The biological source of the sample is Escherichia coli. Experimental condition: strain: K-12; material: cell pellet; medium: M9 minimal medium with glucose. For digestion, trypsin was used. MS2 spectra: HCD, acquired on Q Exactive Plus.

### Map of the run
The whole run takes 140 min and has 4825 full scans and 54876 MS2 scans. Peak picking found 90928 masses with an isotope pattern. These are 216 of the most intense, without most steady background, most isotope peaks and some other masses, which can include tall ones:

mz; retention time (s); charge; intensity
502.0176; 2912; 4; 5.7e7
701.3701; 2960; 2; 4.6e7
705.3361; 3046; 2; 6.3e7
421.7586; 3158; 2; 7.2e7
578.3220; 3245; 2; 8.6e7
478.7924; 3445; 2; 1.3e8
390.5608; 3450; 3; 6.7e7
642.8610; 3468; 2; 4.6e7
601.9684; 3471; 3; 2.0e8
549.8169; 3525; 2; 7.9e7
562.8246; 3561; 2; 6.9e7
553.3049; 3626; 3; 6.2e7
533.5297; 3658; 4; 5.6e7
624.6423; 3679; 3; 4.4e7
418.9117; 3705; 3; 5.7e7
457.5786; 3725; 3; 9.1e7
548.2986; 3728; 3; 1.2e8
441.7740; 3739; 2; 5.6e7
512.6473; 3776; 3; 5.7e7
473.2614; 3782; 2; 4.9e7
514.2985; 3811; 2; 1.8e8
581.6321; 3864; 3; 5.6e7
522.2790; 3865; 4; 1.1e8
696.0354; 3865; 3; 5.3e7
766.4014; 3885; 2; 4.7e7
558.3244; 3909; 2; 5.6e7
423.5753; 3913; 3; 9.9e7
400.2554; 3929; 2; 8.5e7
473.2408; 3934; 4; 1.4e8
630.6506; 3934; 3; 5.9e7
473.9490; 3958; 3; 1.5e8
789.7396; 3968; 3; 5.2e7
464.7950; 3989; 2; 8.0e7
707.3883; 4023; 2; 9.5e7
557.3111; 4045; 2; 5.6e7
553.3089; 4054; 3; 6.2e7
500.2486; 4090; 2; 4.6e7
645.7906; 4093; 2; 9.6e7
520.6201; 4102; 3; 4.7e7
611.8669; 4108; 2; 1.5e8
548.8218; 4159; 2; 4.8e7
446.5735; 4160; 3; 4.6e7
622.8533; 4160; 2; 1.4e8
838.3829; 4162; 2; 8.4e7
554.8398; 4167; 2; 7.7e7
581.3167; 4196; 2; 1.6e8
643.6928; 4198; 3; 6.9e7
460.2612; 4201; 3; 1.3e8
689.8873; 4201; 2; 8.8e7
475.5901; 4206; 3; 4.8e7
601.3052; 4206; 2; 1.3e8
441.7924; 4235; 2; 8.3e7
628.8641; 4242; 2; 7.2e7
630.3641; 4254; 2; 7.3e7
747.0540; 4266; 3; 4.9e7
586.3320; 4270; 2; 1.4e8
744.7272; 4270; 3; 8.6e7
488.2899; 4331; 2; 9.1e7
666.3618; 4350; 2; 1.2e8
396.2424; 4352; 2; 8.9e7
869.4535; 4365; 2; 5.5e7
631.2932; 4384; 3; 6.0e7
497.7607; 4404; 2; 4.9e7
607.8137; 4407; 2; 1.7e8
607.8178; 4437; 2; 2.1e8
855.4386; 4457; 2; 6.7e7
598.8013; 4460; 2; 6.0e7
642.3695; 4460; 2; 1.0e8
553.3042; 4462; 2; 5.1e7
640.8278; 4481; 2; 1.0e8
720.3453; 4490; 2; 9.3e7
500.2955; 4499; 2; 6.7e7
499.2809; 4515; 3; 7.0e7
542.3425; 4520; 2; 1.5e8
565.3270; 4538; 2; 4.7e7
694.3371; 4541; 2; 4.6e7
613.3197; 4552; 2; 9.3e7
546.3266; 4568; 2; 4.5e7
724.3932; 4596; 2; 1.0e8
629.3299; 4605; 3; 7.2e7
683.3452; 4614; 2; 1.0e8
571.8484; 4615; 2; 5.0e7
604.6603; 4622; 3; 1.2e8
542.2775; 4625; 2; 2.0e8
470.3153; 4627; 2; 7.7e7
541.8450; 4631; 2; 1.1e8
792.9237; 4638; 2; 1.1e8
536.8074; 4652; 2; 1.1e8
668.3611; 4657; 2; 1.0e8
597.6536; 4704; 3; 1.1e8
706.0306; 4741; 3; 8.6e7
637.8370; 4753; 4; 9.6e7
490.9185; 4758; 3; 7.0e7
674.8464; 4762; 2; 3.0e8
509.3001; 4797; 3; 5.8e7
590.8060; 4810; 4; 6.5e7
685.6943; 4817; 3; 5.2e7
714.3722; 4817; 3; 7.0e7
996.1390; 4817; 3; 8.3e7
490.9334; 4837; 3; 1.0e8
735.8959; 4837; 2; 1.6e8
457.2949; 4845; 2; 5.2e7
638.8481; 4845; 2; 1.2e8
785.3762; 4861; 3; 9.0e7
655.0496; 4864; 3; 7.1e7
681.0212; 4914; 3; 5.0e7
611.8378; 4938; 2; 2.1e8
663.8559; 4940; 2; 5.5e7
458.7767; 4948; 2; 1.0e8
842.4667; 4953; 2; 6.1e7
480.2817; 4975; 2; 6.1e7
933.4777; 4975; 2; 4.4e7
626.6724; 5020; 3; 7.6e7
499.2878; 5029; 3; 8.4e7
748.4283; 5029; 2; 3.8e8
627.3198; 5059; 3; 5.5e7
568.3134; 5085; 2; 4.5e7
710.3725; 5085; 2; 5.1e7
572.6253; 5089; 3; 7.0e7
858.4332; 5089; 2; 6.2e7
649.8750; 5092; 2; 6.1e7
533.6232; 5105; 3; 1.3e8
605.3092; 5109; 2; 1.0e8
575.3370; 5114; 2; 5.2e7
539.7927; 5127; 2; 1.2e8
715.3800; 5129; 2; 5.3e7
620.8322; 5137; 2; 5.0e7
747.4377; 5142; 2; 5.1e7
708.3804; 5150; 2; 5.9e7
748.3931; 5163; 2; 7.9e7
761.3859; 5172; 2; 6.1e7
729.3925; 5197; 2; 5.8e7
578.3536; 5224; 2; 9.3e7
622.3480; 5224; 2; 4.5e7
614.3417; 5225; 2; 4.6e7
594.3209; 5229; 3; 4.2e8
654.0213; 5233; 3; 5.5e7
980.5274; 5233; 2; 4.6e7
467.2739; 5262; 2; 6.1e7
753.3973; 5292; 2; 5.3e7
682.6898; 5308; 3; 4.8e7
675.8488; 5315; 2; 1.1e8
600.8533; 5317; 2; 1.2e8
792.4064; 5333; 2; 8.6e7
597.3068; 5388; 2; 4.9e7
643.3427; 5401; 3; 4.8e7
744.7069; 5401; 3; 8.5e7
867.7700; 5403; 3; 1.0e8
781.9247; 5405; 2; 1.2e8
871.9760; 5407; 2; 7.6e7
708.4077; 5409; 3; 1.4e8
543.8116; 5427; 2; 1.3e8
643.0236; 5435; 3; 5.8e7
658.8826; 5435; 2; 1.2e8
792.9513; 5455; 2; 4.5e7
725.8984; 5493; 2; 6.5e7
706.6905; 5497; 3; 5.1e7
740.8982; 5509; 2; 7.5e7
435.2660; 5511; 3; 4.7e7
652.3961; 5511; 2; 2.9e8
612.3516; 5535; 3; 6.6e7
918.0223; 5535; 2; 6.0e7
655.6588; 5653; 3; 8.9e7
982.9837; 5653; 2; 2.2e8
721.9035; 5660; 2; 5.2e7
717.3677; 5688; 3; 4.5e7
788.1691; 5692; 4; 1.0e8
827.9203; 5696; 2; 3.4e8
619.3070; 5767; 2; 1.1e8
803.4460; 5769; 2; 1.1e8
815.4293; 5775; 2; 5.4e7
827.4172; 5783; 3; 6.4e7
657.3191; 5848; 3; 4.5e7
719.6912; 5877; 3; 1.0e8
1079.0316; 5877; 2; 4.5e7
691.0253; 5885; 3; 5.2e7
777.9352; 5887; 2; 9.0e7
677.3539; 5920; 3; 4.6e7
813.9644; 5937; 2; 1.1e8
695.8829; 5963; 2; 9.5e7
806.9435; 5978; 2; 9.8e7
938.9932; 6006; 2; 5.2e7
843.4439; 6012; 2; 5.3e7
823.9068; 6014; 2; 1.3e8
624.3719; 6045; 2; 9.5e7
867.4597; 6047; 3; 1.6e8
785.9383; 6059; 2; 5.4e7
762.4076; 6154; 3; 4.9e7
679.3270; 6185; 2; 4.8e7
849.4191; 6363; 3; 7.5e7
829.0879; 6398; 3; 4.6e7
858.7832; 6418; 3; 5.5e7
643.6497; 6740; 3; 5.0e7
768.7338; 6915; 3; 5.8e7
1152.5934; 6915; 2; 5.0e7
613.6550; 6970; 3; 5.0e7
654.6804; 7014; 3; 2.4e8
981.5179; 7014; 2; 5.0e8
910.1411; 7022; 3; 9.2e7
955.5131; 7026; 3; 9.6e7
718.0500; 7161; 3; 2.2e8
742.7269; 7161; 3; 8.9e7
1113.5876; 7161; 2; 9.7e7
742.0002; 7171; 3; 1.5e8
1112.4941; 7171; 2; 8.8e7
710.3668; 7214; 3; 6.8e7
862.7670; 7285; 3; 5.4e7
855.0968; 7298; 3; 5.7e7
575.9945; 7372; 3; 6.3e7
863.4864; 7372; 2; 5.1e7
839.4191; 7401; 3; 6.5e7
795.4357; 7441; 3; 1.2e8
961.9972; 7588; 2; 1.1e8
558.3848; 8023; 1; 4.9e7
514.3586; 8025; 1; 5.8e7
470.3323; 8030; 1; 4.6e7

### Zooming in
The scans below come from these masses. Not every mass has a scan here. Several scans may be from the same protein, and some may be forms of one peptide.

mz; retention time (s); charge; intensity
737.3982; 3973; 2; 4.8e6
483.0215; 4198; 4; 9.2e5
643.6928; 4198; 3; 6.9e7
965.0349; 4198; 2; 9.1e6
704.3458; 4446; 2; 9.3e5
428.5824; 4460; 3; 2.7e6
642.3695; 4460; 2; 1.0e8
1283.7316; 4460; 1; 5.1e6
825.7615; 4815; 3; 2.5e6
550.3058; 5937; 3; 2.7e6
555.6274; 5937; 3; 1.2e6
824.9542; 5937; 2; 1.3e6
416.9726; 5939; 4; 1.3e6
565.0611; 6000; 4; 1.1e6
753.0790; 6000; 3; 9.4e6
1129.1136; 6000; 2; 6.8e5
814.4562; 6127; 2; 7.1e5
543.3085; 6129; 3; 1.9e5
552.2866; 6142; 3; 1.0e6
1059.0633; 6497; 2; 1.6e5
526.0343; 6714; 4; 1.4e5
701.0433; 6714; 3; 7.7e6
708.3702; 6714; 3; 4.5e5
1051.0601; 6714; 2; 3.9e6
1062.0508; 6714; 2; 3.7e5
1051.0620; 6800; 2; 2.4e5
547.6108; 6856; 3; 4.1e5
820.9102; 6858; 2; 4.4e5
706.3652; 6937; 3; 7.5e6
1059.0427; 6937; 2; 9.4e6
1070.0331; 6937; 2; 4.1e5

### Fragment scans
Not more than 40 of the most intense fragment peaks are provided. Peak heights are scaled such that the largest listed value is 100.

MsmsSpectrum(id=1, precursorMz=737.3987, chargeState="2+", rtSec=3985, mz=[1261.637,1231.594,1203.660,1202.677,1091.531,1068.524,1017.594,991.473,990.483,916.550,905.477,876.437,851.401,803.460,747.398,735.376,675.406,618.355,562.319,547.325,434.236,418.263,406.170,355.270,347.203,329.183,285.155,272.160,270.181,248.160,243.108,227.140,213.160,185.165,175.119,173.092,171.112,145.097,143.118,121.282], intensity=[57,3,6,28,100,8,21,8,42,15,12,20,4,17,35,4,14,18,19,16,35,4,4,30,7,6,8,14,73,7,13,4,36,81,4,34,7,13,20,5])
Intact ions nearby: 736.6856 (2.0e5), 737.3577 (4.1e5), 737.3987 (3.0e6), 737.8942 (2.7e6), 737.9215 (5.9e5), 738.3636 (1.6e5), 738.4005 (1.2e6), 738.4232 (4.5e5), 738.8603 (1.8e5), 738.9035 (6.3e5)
Fragment annotation:
* 175.119 = y_1 +R
* 347.203 = y_3 +TA
* 434.236 = y_4 +S
* 618.355 = y_6 +AI
* 747.398 = y_7 +E
* 876.437 = y_8 +E
* 990.483 = y_9 +N
* 1091.531 = y_10 +T
* 1261.637 = y_12 +GI
* 213.160 = b_2 +VI
* 270.181 = b_3 +G
* 185.165 = a_2
* 143.118 = internal-IG-CO
* 171.112 = internal-IG
Possible sequences:
  VIGITNEEAISTAR 0.99
From: Cysteine synthase A (cysK, P0ABK6)
Likely co-fragmented peptide: TAVGQTIQIGSGITK, charge 2, m/z 737.42; its peaks: b_2 173.092, y_2 248.160, b_3 272.160, b_4 329.183, y_4 418.263, y_6 562.319, y_7 675.406, y_8 803.460, y_9 916.550, y_10 1017.594, y_12 1202.677

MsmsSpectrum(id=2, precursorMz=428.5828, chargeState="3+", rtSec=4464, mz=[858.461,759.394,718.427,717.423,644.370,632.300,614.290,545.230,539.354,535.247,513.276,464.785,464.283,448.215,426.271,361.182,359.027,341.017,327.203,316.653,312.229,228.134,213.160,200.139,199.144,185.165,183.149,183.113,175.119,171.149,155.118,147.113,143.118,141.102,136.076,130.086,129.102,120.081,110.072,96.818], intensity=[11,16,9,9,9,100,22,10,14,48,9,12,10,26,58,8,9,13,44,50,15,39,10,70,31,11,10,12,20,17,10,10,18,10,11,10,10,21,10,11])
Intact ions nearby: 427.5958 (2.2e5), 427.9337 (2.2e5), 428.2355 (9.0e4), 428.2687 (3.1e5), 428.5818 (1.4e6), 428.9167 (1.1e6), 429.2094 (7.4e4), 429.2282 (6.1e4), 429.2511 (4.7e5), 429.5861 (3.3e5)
Fragment annotation:
* 175.119 = y_1 +R
* 361.182 = y_3 +GE
* 448.215 = y_4 +S
* 535.247 = y_5 +S
* 632.300 = y_6 +P
* 316.653 = y_6²⁺
* 858.461 = y_8 +IL
* 228.134 = b_2 +NI
* 327.203 = b_3 +V
* 426.271 = b_4 +V
* 539.354 = b_5 +I
* 614.290 = y_6-H2O
* 200.139 = a_2
* 171.149 = internal-VV-CO
* 185.165 = internal-IV-CO
* 199.144 = internal-VV
* 213.160 = internal-IV
* 312.229 = internal-IVV
Possible sequences:
  NIVVILPSSGER 0.99
From: Cysteine synthase A (cysK, P0ABK6)

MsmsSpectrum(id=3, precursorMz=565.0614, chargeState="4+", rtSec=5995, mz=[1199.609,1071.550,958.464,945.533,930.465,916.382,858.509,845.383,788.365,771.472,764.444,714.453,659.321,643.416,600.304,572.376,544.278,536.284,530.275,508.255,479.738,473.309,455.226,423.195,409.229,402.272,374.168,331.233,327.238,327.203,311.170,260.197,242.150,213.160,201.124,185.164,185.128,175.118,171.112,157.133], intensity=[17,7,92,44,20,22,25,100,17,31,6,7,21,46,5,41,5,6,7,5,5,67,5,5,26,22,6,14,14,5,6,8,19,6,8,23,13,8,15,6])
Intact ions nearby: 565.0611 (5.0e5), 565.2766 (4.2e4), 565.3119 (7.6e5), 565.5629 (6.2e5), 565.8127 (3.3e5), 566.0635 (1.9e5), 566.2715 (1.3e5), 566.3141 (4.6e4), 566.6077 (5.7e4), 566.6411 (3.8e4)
Fragment annotation:
* 260.197 = y_2 +LK
* 331.233 = y_3 +A
* 402.272 = y_4 +A
* 473.309 = y_5 +A
* 572.376 = y_6 +V
* 643.416 = y_7 +A
* 714.453 = y_8 +A
* 771.472 = y_9 +G
* 858.509 = y_10 +S
* 945.533 = y_11 +S
* 201.124 = b_3²⁺ +RLM
* 530.275 = b_4 +E
* 659.321 = b_5 +E
* 788.365 = b_6 +E
* 845.383 = b_7 +G
* 423.195 = b_7²⁺
* 958.464 = b_8 +I
* 479.738 = b_8²⁺
* 1071.550 = b_9 +L
* 536.284 = b_9²⁺
* 1199.609 = b_11 +AG
* 600.304 = b_11²⁺
* 157.133 = internal-LA-CO
* 171.112 = internal-GI
* 185.128 = internal-LA
* 242.150 = internal-LAG
* 327.203 = internal-AAAL
Possible sequences:
  RLMEEEGILAGISSGAAVAAALK 0.99
From: Cysteine synthase A (cysK, P0ABK6)

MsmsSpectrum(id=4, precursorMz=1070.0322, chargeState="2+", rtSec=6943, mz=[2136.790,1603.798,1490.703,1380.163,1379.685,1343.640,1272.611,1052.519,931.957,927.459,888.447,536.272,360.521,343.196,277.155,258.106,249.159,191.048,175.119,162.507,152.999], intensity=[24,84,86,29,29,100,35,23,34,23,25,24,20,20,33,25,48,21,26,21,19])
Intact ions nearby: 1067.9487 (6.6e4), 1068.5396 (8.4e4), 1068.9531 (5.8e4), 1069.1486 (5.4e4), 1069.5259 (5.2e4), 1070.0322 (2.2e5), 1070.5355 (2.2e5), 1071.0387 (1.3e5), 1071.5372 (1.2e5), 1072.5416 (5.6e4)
Fragment annotation:
* 1272.611 = y_10
* 1343.640 = y_11 +A
* 1490.703 = y_12 +F
* 1603.798 = y_13 +L
* 888.447 = y_15²⁺ +TA
* 931.957 = y_16²⁺ +S
* 277.155 = b_2 +YL
* 536.272 = b_5 +STA
* 258.106 = y_2-NH3
* 249.159 = a_2
Possible sequences:
  YLSTALFADLFTEKELQQ plus a sodium ion in place of a proton (+21.982 Da), site not determined 0.40
  something unlisted 0.60
From: Cysteine synthase A (cysK, P0ABK6), if the peptide is right

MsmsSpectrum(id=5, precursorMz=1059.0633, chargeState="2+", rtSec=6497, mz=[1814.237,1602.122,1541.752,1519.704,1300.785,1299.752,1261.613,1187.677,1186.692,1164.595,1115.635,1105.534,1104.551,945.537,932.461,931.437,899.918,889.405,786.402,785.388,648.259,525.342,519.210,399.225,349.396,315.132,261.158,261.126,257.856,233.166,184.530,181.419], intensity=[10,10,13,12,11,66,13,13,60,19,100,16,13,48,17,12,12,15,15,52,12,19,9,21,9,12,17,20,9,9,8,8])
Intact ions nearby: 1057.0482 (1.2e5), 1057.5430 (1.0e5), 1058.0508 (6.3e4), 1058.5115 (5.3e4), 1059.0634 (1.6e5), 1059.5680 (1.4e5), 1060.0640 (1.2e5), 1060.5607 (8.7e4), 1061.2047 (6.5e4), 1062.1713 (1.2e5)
Against scan 3, this peptide measures about 140.10 Da lighter. Recurring here: scan 3's y_11. Shifted by that mass: that scan's b_5 to 519.210 (b_4 here), b_6 to 648.259 (b_5 here), b_9 to 931.437 (b_8 here).
Fragment annotation:
* 945.537 = y_11
* 1115.635 = y_13 +GI
* 1186.692 = y_14 +A
* 1299.752 = y_15 +L
* 261.126 = b_2 +LM(ox)
* 519.210 = b_4 +EE
* 648.259 = b_5 +E
* 931.437 = b_8 +GIL
Possible sequences:
  LM(ox)EEEGILAGISSGAAVAAALK 0.90
From: Cysteine synthase A (cysK, P0ABK6)

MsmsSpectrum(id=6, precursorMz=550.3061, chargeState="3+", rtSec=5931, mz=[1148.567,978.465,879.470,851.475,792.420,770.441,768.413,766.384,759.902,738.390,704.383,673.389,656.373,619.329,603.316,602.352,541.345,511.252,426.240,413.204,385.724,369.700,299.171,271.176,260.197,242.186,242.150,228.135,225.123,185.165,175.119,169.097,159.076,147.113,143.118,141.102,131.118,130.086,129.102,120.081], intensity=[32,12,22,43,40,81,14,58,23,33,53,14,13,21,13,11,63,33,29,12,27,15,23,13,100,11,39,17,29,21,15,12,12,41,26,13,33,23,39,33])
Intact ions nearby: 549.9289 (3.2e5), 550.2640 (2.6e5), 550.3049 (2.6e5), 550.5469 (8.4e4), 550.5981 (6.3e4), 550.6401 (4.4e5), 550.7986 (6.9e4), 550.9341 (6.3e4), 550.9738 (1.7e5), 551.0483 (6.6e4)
Fragment annotation: none
Possible sequences: no confident match

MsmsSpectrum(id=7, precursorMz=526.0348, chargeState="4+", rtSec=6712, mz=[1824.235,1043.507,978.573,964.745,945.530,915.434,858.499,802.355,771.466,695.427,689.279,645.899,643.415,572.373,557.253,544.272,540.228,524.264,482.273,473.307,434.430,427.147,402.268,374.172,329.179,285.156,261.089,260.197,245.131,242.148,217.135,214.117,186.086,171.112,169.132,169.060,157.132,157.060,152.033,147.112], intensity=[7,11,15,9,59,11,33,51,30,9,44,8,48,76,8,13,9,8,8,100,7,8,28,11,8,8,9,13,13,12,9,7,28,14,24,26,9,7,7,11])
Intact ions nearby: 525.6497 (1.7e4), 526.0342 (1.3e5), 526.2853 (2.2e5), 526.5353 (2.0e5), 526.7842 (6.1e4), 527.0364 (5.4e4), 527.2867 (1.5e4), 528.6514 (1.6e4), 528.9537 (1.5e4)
Against scan 5, this peptide measures about 16.00 Da lighter. Recurring here: that scan's y_11. Shifted by that mass: scan 5's b_2 to 245.131, b_8 to 915.434.
Fragment annotation:
* 147.112 = y_1 +K
* 260.197 = y_2 +L
* 402.268 = y_4 +AA
* 473.307 = y_5 +A
* 572.373 = y_6 +V
* 643.415 = y_7 +A
* 771.466 = y_9 +GA
* 858.499 = y_10 +S
* 945.530 = y_11 +S
* 245.131 = b_2 +LM
* 374.172 = b_3 +E
* 689.279 = b_6 +EEG
* 802.355 = b_7 +I
* 915.434 = b_8 +L
* 1043.507 = b_10 +AG
* 217.135 = a_2
* 171.112 = internal-GI
* 214.117 = internal-AAA
* 242.148 = internal-LAG
* 261.089 = internal-ME
* 329.179 = internal-AGIS
Possible sequences:
  LMEEEGILAGISSGAAVAAALK 0.99
From: Cysteine synthase A (cysK, P0ABK6)

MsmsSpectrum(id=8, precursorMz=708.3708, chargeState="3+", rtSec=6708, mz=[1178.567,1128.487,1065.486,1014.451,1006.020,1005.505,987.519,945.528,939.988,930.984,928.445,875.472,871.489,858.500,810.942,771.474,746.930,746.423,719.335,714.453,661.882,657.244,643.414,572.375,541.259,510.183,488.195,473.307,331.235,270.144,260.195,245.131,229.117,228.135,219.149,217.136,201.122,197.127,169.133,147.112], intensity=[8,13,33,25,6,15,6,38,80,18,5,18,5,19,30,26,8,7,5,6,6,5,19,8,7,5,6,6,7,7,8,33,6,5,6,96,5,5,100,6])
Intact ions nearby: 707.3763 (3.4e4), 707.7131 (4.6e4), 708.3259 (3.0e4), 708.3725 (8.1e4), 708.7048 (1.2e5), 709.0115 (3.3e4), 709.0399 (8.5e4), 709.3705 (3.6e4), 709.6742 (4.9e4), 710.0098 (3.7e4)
Against scan 7, this peptide measures about 21.98 Da heavier. The peaks in common include that scan's y_1, y_2, y_5, y_6, y_7, y_9, y_10 and y_11. Moved by the same mass: that scan's b_10 to 1065.486.
Fragment annotation:
* 147.112 = y_1 +K
* 260.195 = y_2 +L
* 331.235 = y_3 +A
* 473.307 = y_5 +AA
* 572.375 = y_6 +V
* 643.414 = y_7 +A
* 714.453 = y_8 +A
* 771.474 = y_9 +G
* 858.500 = y_10 +S
* 945.528 = y_11 +S
* 810.942 = y_18²⁺
* 875.472 = y_19²⁺ +E
* 939.988 = y_20²⁺ +E
* 1005.505 = y_21²⁺ +M
* 245.131 = b_2 +LM
* 1065.486 = b_10
* 1178.567 = b_11 +I
* 930.984 = y_20-H2O²⁺
* 217.136 = a_2
* 201.122 = internal-IS
Possible sequences:
  LMEEEGILAGISSGAAVAAALK with a sodium ion in place of a proton (+21.982 Da); the site is not settled 0.90
From: Cysteine synthase A (cysK, P0ABK6)

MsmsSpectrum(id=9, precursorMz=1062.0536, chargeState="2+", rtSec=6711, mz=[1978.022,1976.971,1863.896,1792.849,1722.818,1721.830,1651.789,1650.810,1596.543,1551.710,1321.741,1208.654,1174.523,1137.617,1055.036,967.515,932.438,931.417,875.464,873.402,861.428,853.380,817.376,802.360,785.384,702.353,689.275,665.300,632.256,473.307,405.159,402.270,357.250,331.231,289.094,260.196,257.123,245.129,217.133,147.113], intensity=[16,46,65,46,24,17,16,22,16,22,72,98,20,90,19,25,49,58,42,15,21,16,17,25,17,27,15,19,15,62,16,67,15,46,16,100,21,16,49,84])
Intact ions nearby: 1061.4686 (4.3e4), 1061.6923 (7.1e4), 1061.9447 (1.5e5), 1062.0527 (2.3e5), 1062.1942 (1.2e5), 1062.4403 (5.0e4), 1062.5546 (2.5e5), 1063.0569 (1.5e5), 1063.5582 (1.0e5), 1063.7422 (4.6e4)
Fragment annotation: none
Possible sequences: unknown

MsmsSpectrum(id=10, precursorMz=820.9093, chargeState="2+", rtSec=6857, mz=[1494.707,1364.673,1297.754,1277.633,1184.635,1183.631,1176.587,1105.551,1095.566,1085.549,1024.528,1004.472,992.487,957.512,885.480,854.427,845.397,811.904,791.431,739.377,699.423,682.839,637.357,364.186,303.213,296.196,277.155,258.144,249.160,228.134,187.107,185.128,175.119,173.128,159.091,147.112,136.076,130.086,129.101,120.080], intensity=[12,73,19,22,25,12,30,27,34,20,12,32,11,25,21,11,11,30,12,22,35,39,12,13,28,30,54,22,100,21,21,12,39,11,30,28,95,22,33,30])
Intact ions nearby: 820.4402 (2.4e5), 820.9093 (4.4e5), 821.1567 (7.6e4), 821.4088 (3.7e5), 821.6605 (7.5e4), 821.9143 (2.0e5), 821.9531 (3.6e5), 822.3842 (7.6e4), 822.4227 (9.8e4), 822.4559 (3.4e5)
Fragment annotation:
* 147.112 = y_1 +K
* 637.357 = y_5
* 845.397 = y_7 +AD(na)
* 992.487 = y_8 +F
* 1105.551 = y_9 +L
* 1176.587 = y_10 +A
* 1277.633 = y_11 +T
* 1364.673 = y_12 +S
* 682.839 = y_12²⁺
* 739.377 = y_13²⁺ +L
* 277.155 = b_2 +YL
* 364.186 = b_3 +S
* 1004.472 = b_9
* 1494.707 = b_13
* 129.101 = y_1-H2O
* 130.086 = y_1-NH3
* 258.144 = y_2-H2O
* 249.160 = a_2
* 811.904 = prec-H2O²⁺
* 185.128 = internal-AL
* 120.080 = immonium F
* 136.076 = immonium Y
Possible sequences:
  YLSTALFADLFTEK + a sodium ion in place of a proton (+21.982 Da) (site open) 0.90
From: Cysteine synthase A (cysK, P0ABK6)

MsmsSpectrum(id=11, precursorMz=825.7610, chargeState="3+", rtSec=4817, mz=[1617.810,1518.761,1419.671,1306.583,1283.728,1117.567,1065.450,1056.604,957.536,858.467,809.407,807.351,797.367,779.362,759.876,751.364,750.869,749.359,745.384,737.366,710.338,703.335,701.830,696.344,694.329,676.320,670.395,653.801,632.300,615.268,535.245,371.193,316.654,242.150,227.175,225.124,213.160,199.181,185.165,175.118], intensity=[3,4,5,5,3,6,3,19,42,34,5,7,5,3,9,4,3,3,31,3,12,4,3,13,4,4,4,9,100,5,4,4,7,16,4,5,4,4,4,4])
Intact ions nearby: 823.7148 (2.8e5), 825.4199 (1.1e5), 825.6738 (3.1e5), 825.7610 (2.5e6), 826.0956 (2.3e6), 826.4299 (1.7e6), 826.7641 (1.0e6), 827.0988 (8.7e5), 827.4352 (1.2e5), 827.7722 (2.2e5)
Relative to scan 2, this peptide measures about 1191.53 Da heavier. The peaks in common include that scan's y_1, y_5, y_6, y_6²⁺ and y_8. Moved by the same mass: scan 2's b_2 to 1419.671 (b_12 here), b_4 to 1617.810 (b_14 here).
Fragment annotation:
* 175.118 = y_1 +R
* 535.245 = y_5
* 632.300 = y_6 +P
* 316.654 = y_6²⁺
* 745.384 = y_7 +L
* 858.467 = y_8 +I
* 957.536 = y_9 +V
* 1056.604 = y_10 +V
* 1283.728 = y_12 +NI
* 1117.567 = y_20²⁺
* 242.150 = b_2 +LQ
* 371.193 = b_3 +E
* 615.268 = b_5 +DE
* 1306.583 = b_11
* 653.801 = b_11²⁺
* 1419.671 = b_12 +I
* 710.338 = b_12²⁺
* 759.876 = b_13²⁺ +V
* 1617.810 = b_14 +V
* 809.407 = b_14²⁺
* 225.124 = b_2-NH3
* 701.830 = b_12-NH3²⁺
* 750.869 = b_13-H2O²⁺
* 751.364 = b_13-NH3²⁺
* 185.165 = internal-IV-CO
* 199.181 = internal-IL-CO
* 213.160 = internal-IV
* 227.175 = internal-IL
Possible sequences:
  LQEDESFTNKNIVVILPSSGER 0.99
From: Cysteine synthase A (cysK, P0ABK6)

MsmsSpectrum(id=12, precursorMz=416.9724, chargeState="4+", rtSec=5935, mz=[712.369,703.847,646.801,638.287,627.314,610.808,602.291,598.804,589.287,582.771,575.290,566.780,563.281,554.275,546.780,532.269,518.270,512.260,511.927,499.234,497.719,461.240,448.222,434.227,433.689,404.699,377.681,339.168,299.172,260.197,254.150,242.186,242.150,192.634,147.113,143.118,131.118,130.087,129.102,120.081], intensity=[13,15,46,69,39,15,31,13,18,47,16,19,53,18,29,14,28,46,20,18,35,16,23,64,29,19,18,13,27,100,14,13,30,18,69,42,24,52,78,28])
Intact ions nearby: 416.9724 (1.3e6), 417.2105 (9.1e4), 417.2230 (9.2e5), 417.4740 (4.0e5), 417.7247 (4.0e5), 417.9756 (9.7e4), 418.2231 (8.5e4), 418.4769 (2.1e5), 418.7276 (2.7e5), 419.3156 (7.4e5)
Fragment annotation:
* 147.113 = y_1 +K
* 260.197 = y_2 +L
* 404.699 = y_7²⁺
* 461.240 = y_8²⁺ +I
* 563.281 = y_10²⁺ +GF
* 598.804 = y_11²⁺ +A
* 627.314 = y_12²⁺ +G
* 712.369 = y_14²⁺ +GI
* 242.150 = b_2 +IQ
* 299.172 = b_3 +G
* 129.102 = y_1-H2O
* 130.087 = y_1-NH3
* 242.186 = y_2-H2O
* 554.275 = y_10-H2O²⁺
* 703.847 = y_14-NH3²⁺
* 120.081 = immonium F
Possible sequences:
  IQGIGAGFIPANLDLK and a calcium ion in place of two protons (+37.947 Da), position not fixed by the fragments 0.90
From: Cysteine synthase A (cysK, P0ABK6)

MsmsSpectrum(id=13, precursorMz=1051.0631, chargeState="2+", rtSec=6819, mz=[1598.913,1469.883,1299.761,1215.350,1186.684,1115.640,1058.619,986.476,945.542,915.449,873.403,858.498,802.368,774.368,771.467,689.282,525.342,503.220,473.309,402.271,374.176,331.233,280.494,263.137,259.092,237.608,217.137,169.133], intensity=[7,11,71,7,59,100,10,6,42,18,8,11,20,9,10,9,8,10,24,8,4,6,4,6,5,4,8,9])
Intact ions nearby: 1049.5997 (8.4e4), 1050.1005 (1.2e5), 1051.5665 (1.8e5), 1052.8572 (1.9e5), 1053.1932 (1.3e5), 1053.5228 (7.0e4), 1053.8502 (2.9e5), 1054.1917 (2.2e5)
The same neutral mass as scan 7, in a different charge state, but 2 min later. Shared peaks include that scan's b_6, b_7, b_8, y_4, y_5, y_9, y_10 and y_11.
Fragment annotation:
* 331.233 = y_3 +ALK
* 402.271 = y_4 +A
* 473.309 = y_5 +A
* 771.467 = y_9
* 858.498 = y_10 +S
* 945.542 = y_11 +S
* 1058.619 = y_12 +I
* 1115.640 = y_13 +G
* 1186.684 = y_14 +A
* 1299.761 = y_15 +L
* 1469.883 = y_17 +GI
* 1598.913 = y_18 +E
* 374.176 = b_3 +LME
* 503.220 = b_4 +E
* 689.282 = b_6 +EG
* 802.368 = b_7 +I
* 915.449 = b_8 +L
* 986.476 = b_9 +A
* 217.137 = a_2
* 774.368 = a_7
* 259.092 = internal-EE
Possible sequences:
  LMEEEGILAGISSGAAVAAALK 0.99
From: Cysteine synthase A (cysK, P0ABK6)

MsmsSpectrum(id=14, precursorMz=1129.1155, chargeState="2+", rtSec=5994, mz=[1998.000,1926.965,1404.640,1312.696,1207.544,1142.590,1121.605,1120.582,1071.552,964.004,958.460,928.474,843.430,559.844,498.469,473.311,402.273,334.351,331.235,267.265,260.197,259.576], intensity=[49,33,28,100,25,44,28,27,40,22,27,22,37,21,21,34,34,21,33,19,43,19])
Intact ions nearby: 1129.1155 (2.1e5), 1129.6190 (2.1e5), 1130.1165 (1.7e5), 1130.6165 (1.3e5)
Same neutral mass as scan 3, in a different charge state and at about the same time. The peaks in common include that scan's b_8, b_9, y_2, y_3, y_4 and y_5.
Fragment annotation:
* 260.197 = y_2 +LK
* 331.235 = y_3 +A
* 402.273 = y_4 +A
* 473.311 = y_5 +A
* 958.460 = b_8
* 1071.552 = b_9 +L
* 1142.590 = b_10 +A
* 1312.696 = b_12 +GI
* 843.430 = b_17²⁺
* 928.474 = b_19²⁺ +VA
* 964.004 = b_20²⁺ +A
Possible sequences:
  RLMEEEGILAGISSGAAVAAALK 0.90
From: Cysteine synthase A (cysK, P0ABK6)

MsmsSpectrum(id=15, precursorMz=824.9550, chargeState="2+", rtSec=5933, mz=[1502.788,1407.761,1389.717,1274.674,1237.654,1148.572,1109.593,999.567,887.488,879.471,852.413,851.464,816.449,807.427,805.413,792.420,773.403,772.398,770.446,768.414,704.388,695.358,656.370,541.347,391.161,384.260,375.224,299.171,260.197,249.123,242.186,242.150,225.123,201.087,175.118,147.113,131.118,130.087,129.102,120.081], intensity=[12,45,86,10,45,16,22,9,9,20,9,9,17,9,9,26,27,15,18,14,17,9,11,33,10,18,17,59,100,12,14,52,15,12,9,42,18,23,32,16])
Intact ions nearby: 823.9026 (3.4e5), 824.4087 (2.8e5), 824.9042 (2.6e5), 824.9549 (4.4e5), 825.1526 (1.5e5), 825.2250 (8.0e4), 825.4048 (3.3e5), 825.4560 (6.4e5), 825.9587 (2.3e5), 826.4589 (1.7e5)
Fragment annotation: none
Possible sequences: unidentified

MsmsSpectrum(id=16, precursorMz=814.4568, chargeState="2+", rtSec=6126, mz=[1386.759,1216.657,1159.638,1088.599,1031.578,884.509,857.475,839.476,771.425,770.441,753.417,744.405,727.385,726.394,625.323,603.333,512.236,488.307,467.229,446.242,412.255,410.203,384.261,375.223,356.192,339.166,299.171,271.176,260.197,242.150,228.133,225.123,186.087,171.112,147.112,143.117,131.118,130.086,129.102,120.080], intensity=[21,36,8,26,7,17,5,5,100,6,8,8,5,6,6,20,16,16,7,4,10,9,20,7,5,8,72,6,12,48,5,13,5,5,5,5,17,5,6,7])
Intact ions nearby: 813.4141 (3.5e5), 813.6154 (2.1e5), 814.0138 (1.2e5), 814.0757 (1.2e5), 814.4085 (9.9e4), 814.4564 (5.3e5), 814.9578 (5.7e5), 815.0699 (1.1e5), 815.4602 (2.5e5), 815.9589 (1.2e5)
Against scan 12, this peptide measures about 36.96 Da lighter. The peaks in common include that scan's b_2, b_3, y_1 and y_2.
Fragment annotation:
* 147.112 = y_1 +K
* 260.197 = y_2 +L
* 375.223 = y_3 +D
* 488.307 = y_4 +L
* 603.333 = y_5 +N(deam)
* 771.425 = y_7 +PA
* 884.509 = y_8 +I
* 1031.578 = y_9 +F
* 1088.599 = y_10 +G
* 1159.638 = y_11 +A
* 1216.657 = y_12 +G
* 1386.759 = y_14 +GI
* 242.150 = b_2 +IQ
* 299.171 = b_3 +G
* 412.255 = b_4 +I
* 744.405 = b_8
* 129.102 = y_1-H2O
* 130.086 = y_1-NH3
* 753.417 = y_7-H2O
* 225.123 = b_2-NH3
* 726.394 = b_8-H2O
* 839.476 = b_9-H2O
* 271.176 = a_3
* 384.261 = a_4
* 143.117 = internal-GI-CO
* 171.112 = internal-GI
* 186.087 = internal-QG
* 228.133 = internal-GIG
* 356.192 = internal-QGIG
* 512.236 = internal-PAN(deam)LD
* 625.323 = internal-PAN(deam)LDL
* 120.080 = immonium F
Possible sequences:
  IQGIGAGFIPAN(deam)LDLK 0.99
From: Cysteine synthase A (cysK, P0ABK6)

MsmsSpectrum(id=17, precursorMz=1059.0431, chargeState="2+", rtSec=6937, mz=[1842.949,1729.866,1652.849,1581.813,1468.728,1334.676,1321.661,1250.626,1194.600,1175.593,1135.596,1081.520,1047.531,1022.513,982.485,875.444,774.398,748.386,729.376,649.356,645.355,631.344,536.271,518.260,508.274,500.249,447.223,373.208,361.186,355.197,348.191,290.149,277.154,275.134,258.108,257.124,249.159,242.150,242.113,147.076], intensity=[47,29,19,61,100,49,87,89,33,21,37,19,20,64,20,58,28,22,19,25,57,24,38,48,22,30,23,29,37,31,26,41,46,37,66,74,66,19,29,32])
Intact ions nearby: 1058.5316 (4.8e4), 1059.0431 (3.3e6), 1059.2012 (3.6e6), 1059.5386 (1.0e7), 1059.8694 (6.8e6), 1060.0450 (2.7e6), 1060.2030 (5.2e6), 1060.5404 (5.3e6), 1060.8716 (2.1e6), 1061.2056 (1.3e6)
Against scan 10, the neutral mass is about 476.27 Da heavier. The peaks in common include scan 10's b_2. Moved by the same mass: scan 10's y_7 to 1321.661 (y_11 here), y_8 to 1468.728 (y_12 here), y_9 to 1581.813 (y_13 here), y_10 to 1652.849 (y_14 here).
Fragment annotation:
* 147.076 = y_1 +Q
* 275.134 = y_2 +Q
* 645.355 = y_5 +KEL
* 774.398 = y_6 +E
* 875.444 = y_7 +T
* 1022.513 = y_8 +F
* 1135.596 = y_9 +L
* 1250.626 = y_10 +D
* 1321.661 = y_11 +A
* 1468.728 = y_12 +F
* 1581.813 = y_13 +L
* 1652.849 = y_14 +A
* 277.154 = b_2 +YL
* 536.271 = b_5 +STA
* 649.356 = b_6 +L
* 982.485 = b_9 +FAD
* 1729.866 = b_15
* 1842.949 = b_16 +L
* 257.124 = y_2-H2O
* 258.108 = y_2-NH3
* 447.223 = b_4-H2O
* 518.260 = b_5-H2O
* 631.344 = b_6-H2O
* 249.159 = a_2
* 508.274 = a_5
* 242.150 = internal-LQ
* 373.208 = internal-LSTA
Possible sequences:
  YLSTALFADLFTEKELQQ 0.99
From: Cysteine synthase A (cysK, P0ABK6)

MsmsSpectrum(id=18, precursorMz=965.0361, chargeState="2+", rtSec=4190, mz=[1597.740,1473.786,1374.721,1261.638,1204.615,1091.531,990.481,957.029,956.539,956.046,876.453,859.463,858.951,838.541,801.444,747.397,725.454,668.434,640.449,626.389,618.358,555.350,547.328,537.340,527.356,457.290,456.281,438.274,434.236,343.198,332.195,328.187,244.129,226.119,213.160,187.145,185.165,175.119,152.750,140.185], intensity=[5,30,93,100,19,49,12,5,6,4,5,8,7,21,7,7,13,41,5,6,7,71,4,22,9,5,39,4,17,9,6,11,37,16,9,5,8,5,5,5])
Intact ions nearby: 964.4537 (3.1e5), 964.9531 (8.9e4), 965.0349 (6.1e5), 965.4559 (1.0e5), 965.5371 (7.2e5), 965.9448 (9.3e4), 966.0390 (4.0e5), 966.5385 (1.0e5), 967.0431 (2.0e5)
Relative to scan 1, the neutral mass is about 455.27 Da heavier. Shared peaks include that scan's y_1, y_4, y_6, y_7, y_9, y_10 and y_12. Moved by the same mass: that scan's b_2 to 668.434 (b_6 here), b_3 to 725.454 (b_7 here).
Fragment annotation:
* 175.119 = y_1 +R
* 434.236 = y_4 +STA
* 618.358 = y_6 +AI
* 747.397 = y_7 +E
* 990.481 = y_9 +NE
* 1091.531 = y_10 +T
* 1204.615 = y_11 +I
* 1261.638 = y_12 +G
* 1374.721 = y_13 +I
* 1473.786 = y_14 +V
* 801.444 = y_15²⁺ +K
* 858.951 = y_16²⁺ +D
* 213.160 = b_2 +LV
* 328.187 = b_3 +D
* 456.281 = b_4 +K
* 555.350 = b_5 +V
* 668.434 = b_6 +I
* 725.454 = b_7 +G
* 838.541 = b_8 +I
* 438.274 = b_4-H2O
* 537.340 = b_5-H2O
* 185.165 = a_2
* 527.356 = a_5
* 244.129 = internal-DK
* 343.198 = internal-VDK
Possible sequences:
  LVDKVIGITNEEAISTAR 0.99
From: Cysteine synthase A (cysK, P0ABK6)

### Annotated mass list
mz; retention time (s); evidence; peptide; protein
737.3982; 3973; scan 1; VIGITNEEAISTAR; cysK
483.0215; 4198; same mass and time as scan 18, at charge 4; LVDKVIGITNEEAISTAR; cysK
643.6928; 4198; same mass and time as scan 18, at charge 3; LVDKVIGITNEEAISTAR; cysK
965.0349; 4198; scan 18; LVDKVIGITNEEAISTAR; cysK
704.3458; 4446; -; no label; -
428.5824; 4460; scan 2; NIVVILPSSGER; cysK
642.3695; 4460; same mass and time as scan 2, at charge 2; NIVVILPSSGER; cysK
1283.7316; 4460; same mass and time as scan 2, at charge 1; NIVVILPSSGER; cysK
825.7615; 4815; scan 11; LQEDESFTNKNIVVILPSSGER; cysK
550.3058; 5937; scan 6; no label; -
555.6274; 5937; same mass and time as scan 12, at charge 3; IQGIGAGFIPANLDLK plus a calcium ion in place of two protons (+37.947 Da), site not determined; cysK
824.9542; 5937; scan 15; no label; -
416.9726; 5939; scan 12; IQGIGAGFIPANLDLK with a calcium ion in place of two protons (+37.947 Da); the site is not settled; cysK
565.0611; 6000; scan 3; RLMEEEGILAGISSGAAVAAALK; cysK
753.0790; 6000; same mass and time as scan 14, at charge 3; RLMEEEGILAGISSGAAVAAALK; cysK
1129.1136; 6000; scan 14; RLMEEEGILAGISSGAAVAAALK; cysK
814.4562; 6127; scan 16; IQGIGAGFIPAN(deam)LDLK; cysK
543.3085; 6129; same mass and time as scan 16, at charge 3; IQGIGAGFIPAN(deam)LDLK; cysK
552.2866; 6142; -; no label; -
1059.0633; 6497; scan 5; LM(ox)EEEGILAGISSGAAVAAALK; cysK
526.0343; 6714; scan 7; LMEEEGILAGISSGAAVAAALK; cysK
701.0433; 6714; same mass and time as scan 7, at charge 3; LMEEEGILAGISSGAAVAAALK; cysK
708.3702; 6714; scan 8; LMEEEGILAGISSGAAVAAALK, carrying a sodium ion in place of a proton (+21.982 Da) at an undetermined site; cysK
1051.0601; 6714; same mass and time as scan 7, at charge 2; LMEEEGILAGISSGAAVAAALK; cysK
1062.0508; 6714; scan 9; no label; -
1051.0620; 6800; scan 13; LMEEEGILAGISSGAAVAAALK; cysK
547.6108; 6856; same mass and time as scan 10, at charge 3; YLSTALFADLFTEK with a sodium ion in place of a proton (+21.982 Da); the site is not settled; cysK
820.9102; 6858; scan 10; YLSTALFADLFTEK + a sodium ion in place of a proton (+21.982 Da) (site open); cysK
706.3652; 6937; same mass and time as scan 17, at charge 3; YLSTALFADLFTEKELQQ; cysK
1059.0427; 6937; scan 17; YLSTALFADLFTEKELQQ; cysK
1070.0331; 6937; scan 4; YLSTALFADLFTEKELQQ, carrying a sodium ion in place of a proton (+21.982 Da) at an undetermined site (only a guess); cysK, if the peptide is right

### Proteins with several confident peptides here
- Scans 1, 2, 3, 5, 7, 8, 10, 11, 12, 13, 14, 16, 17 and 18: 9 peptides of Cysteine synthase A (cysK, P0ABK6). These scans cover residues 227-323 of its 323 residues. Scan 4 may belong here too.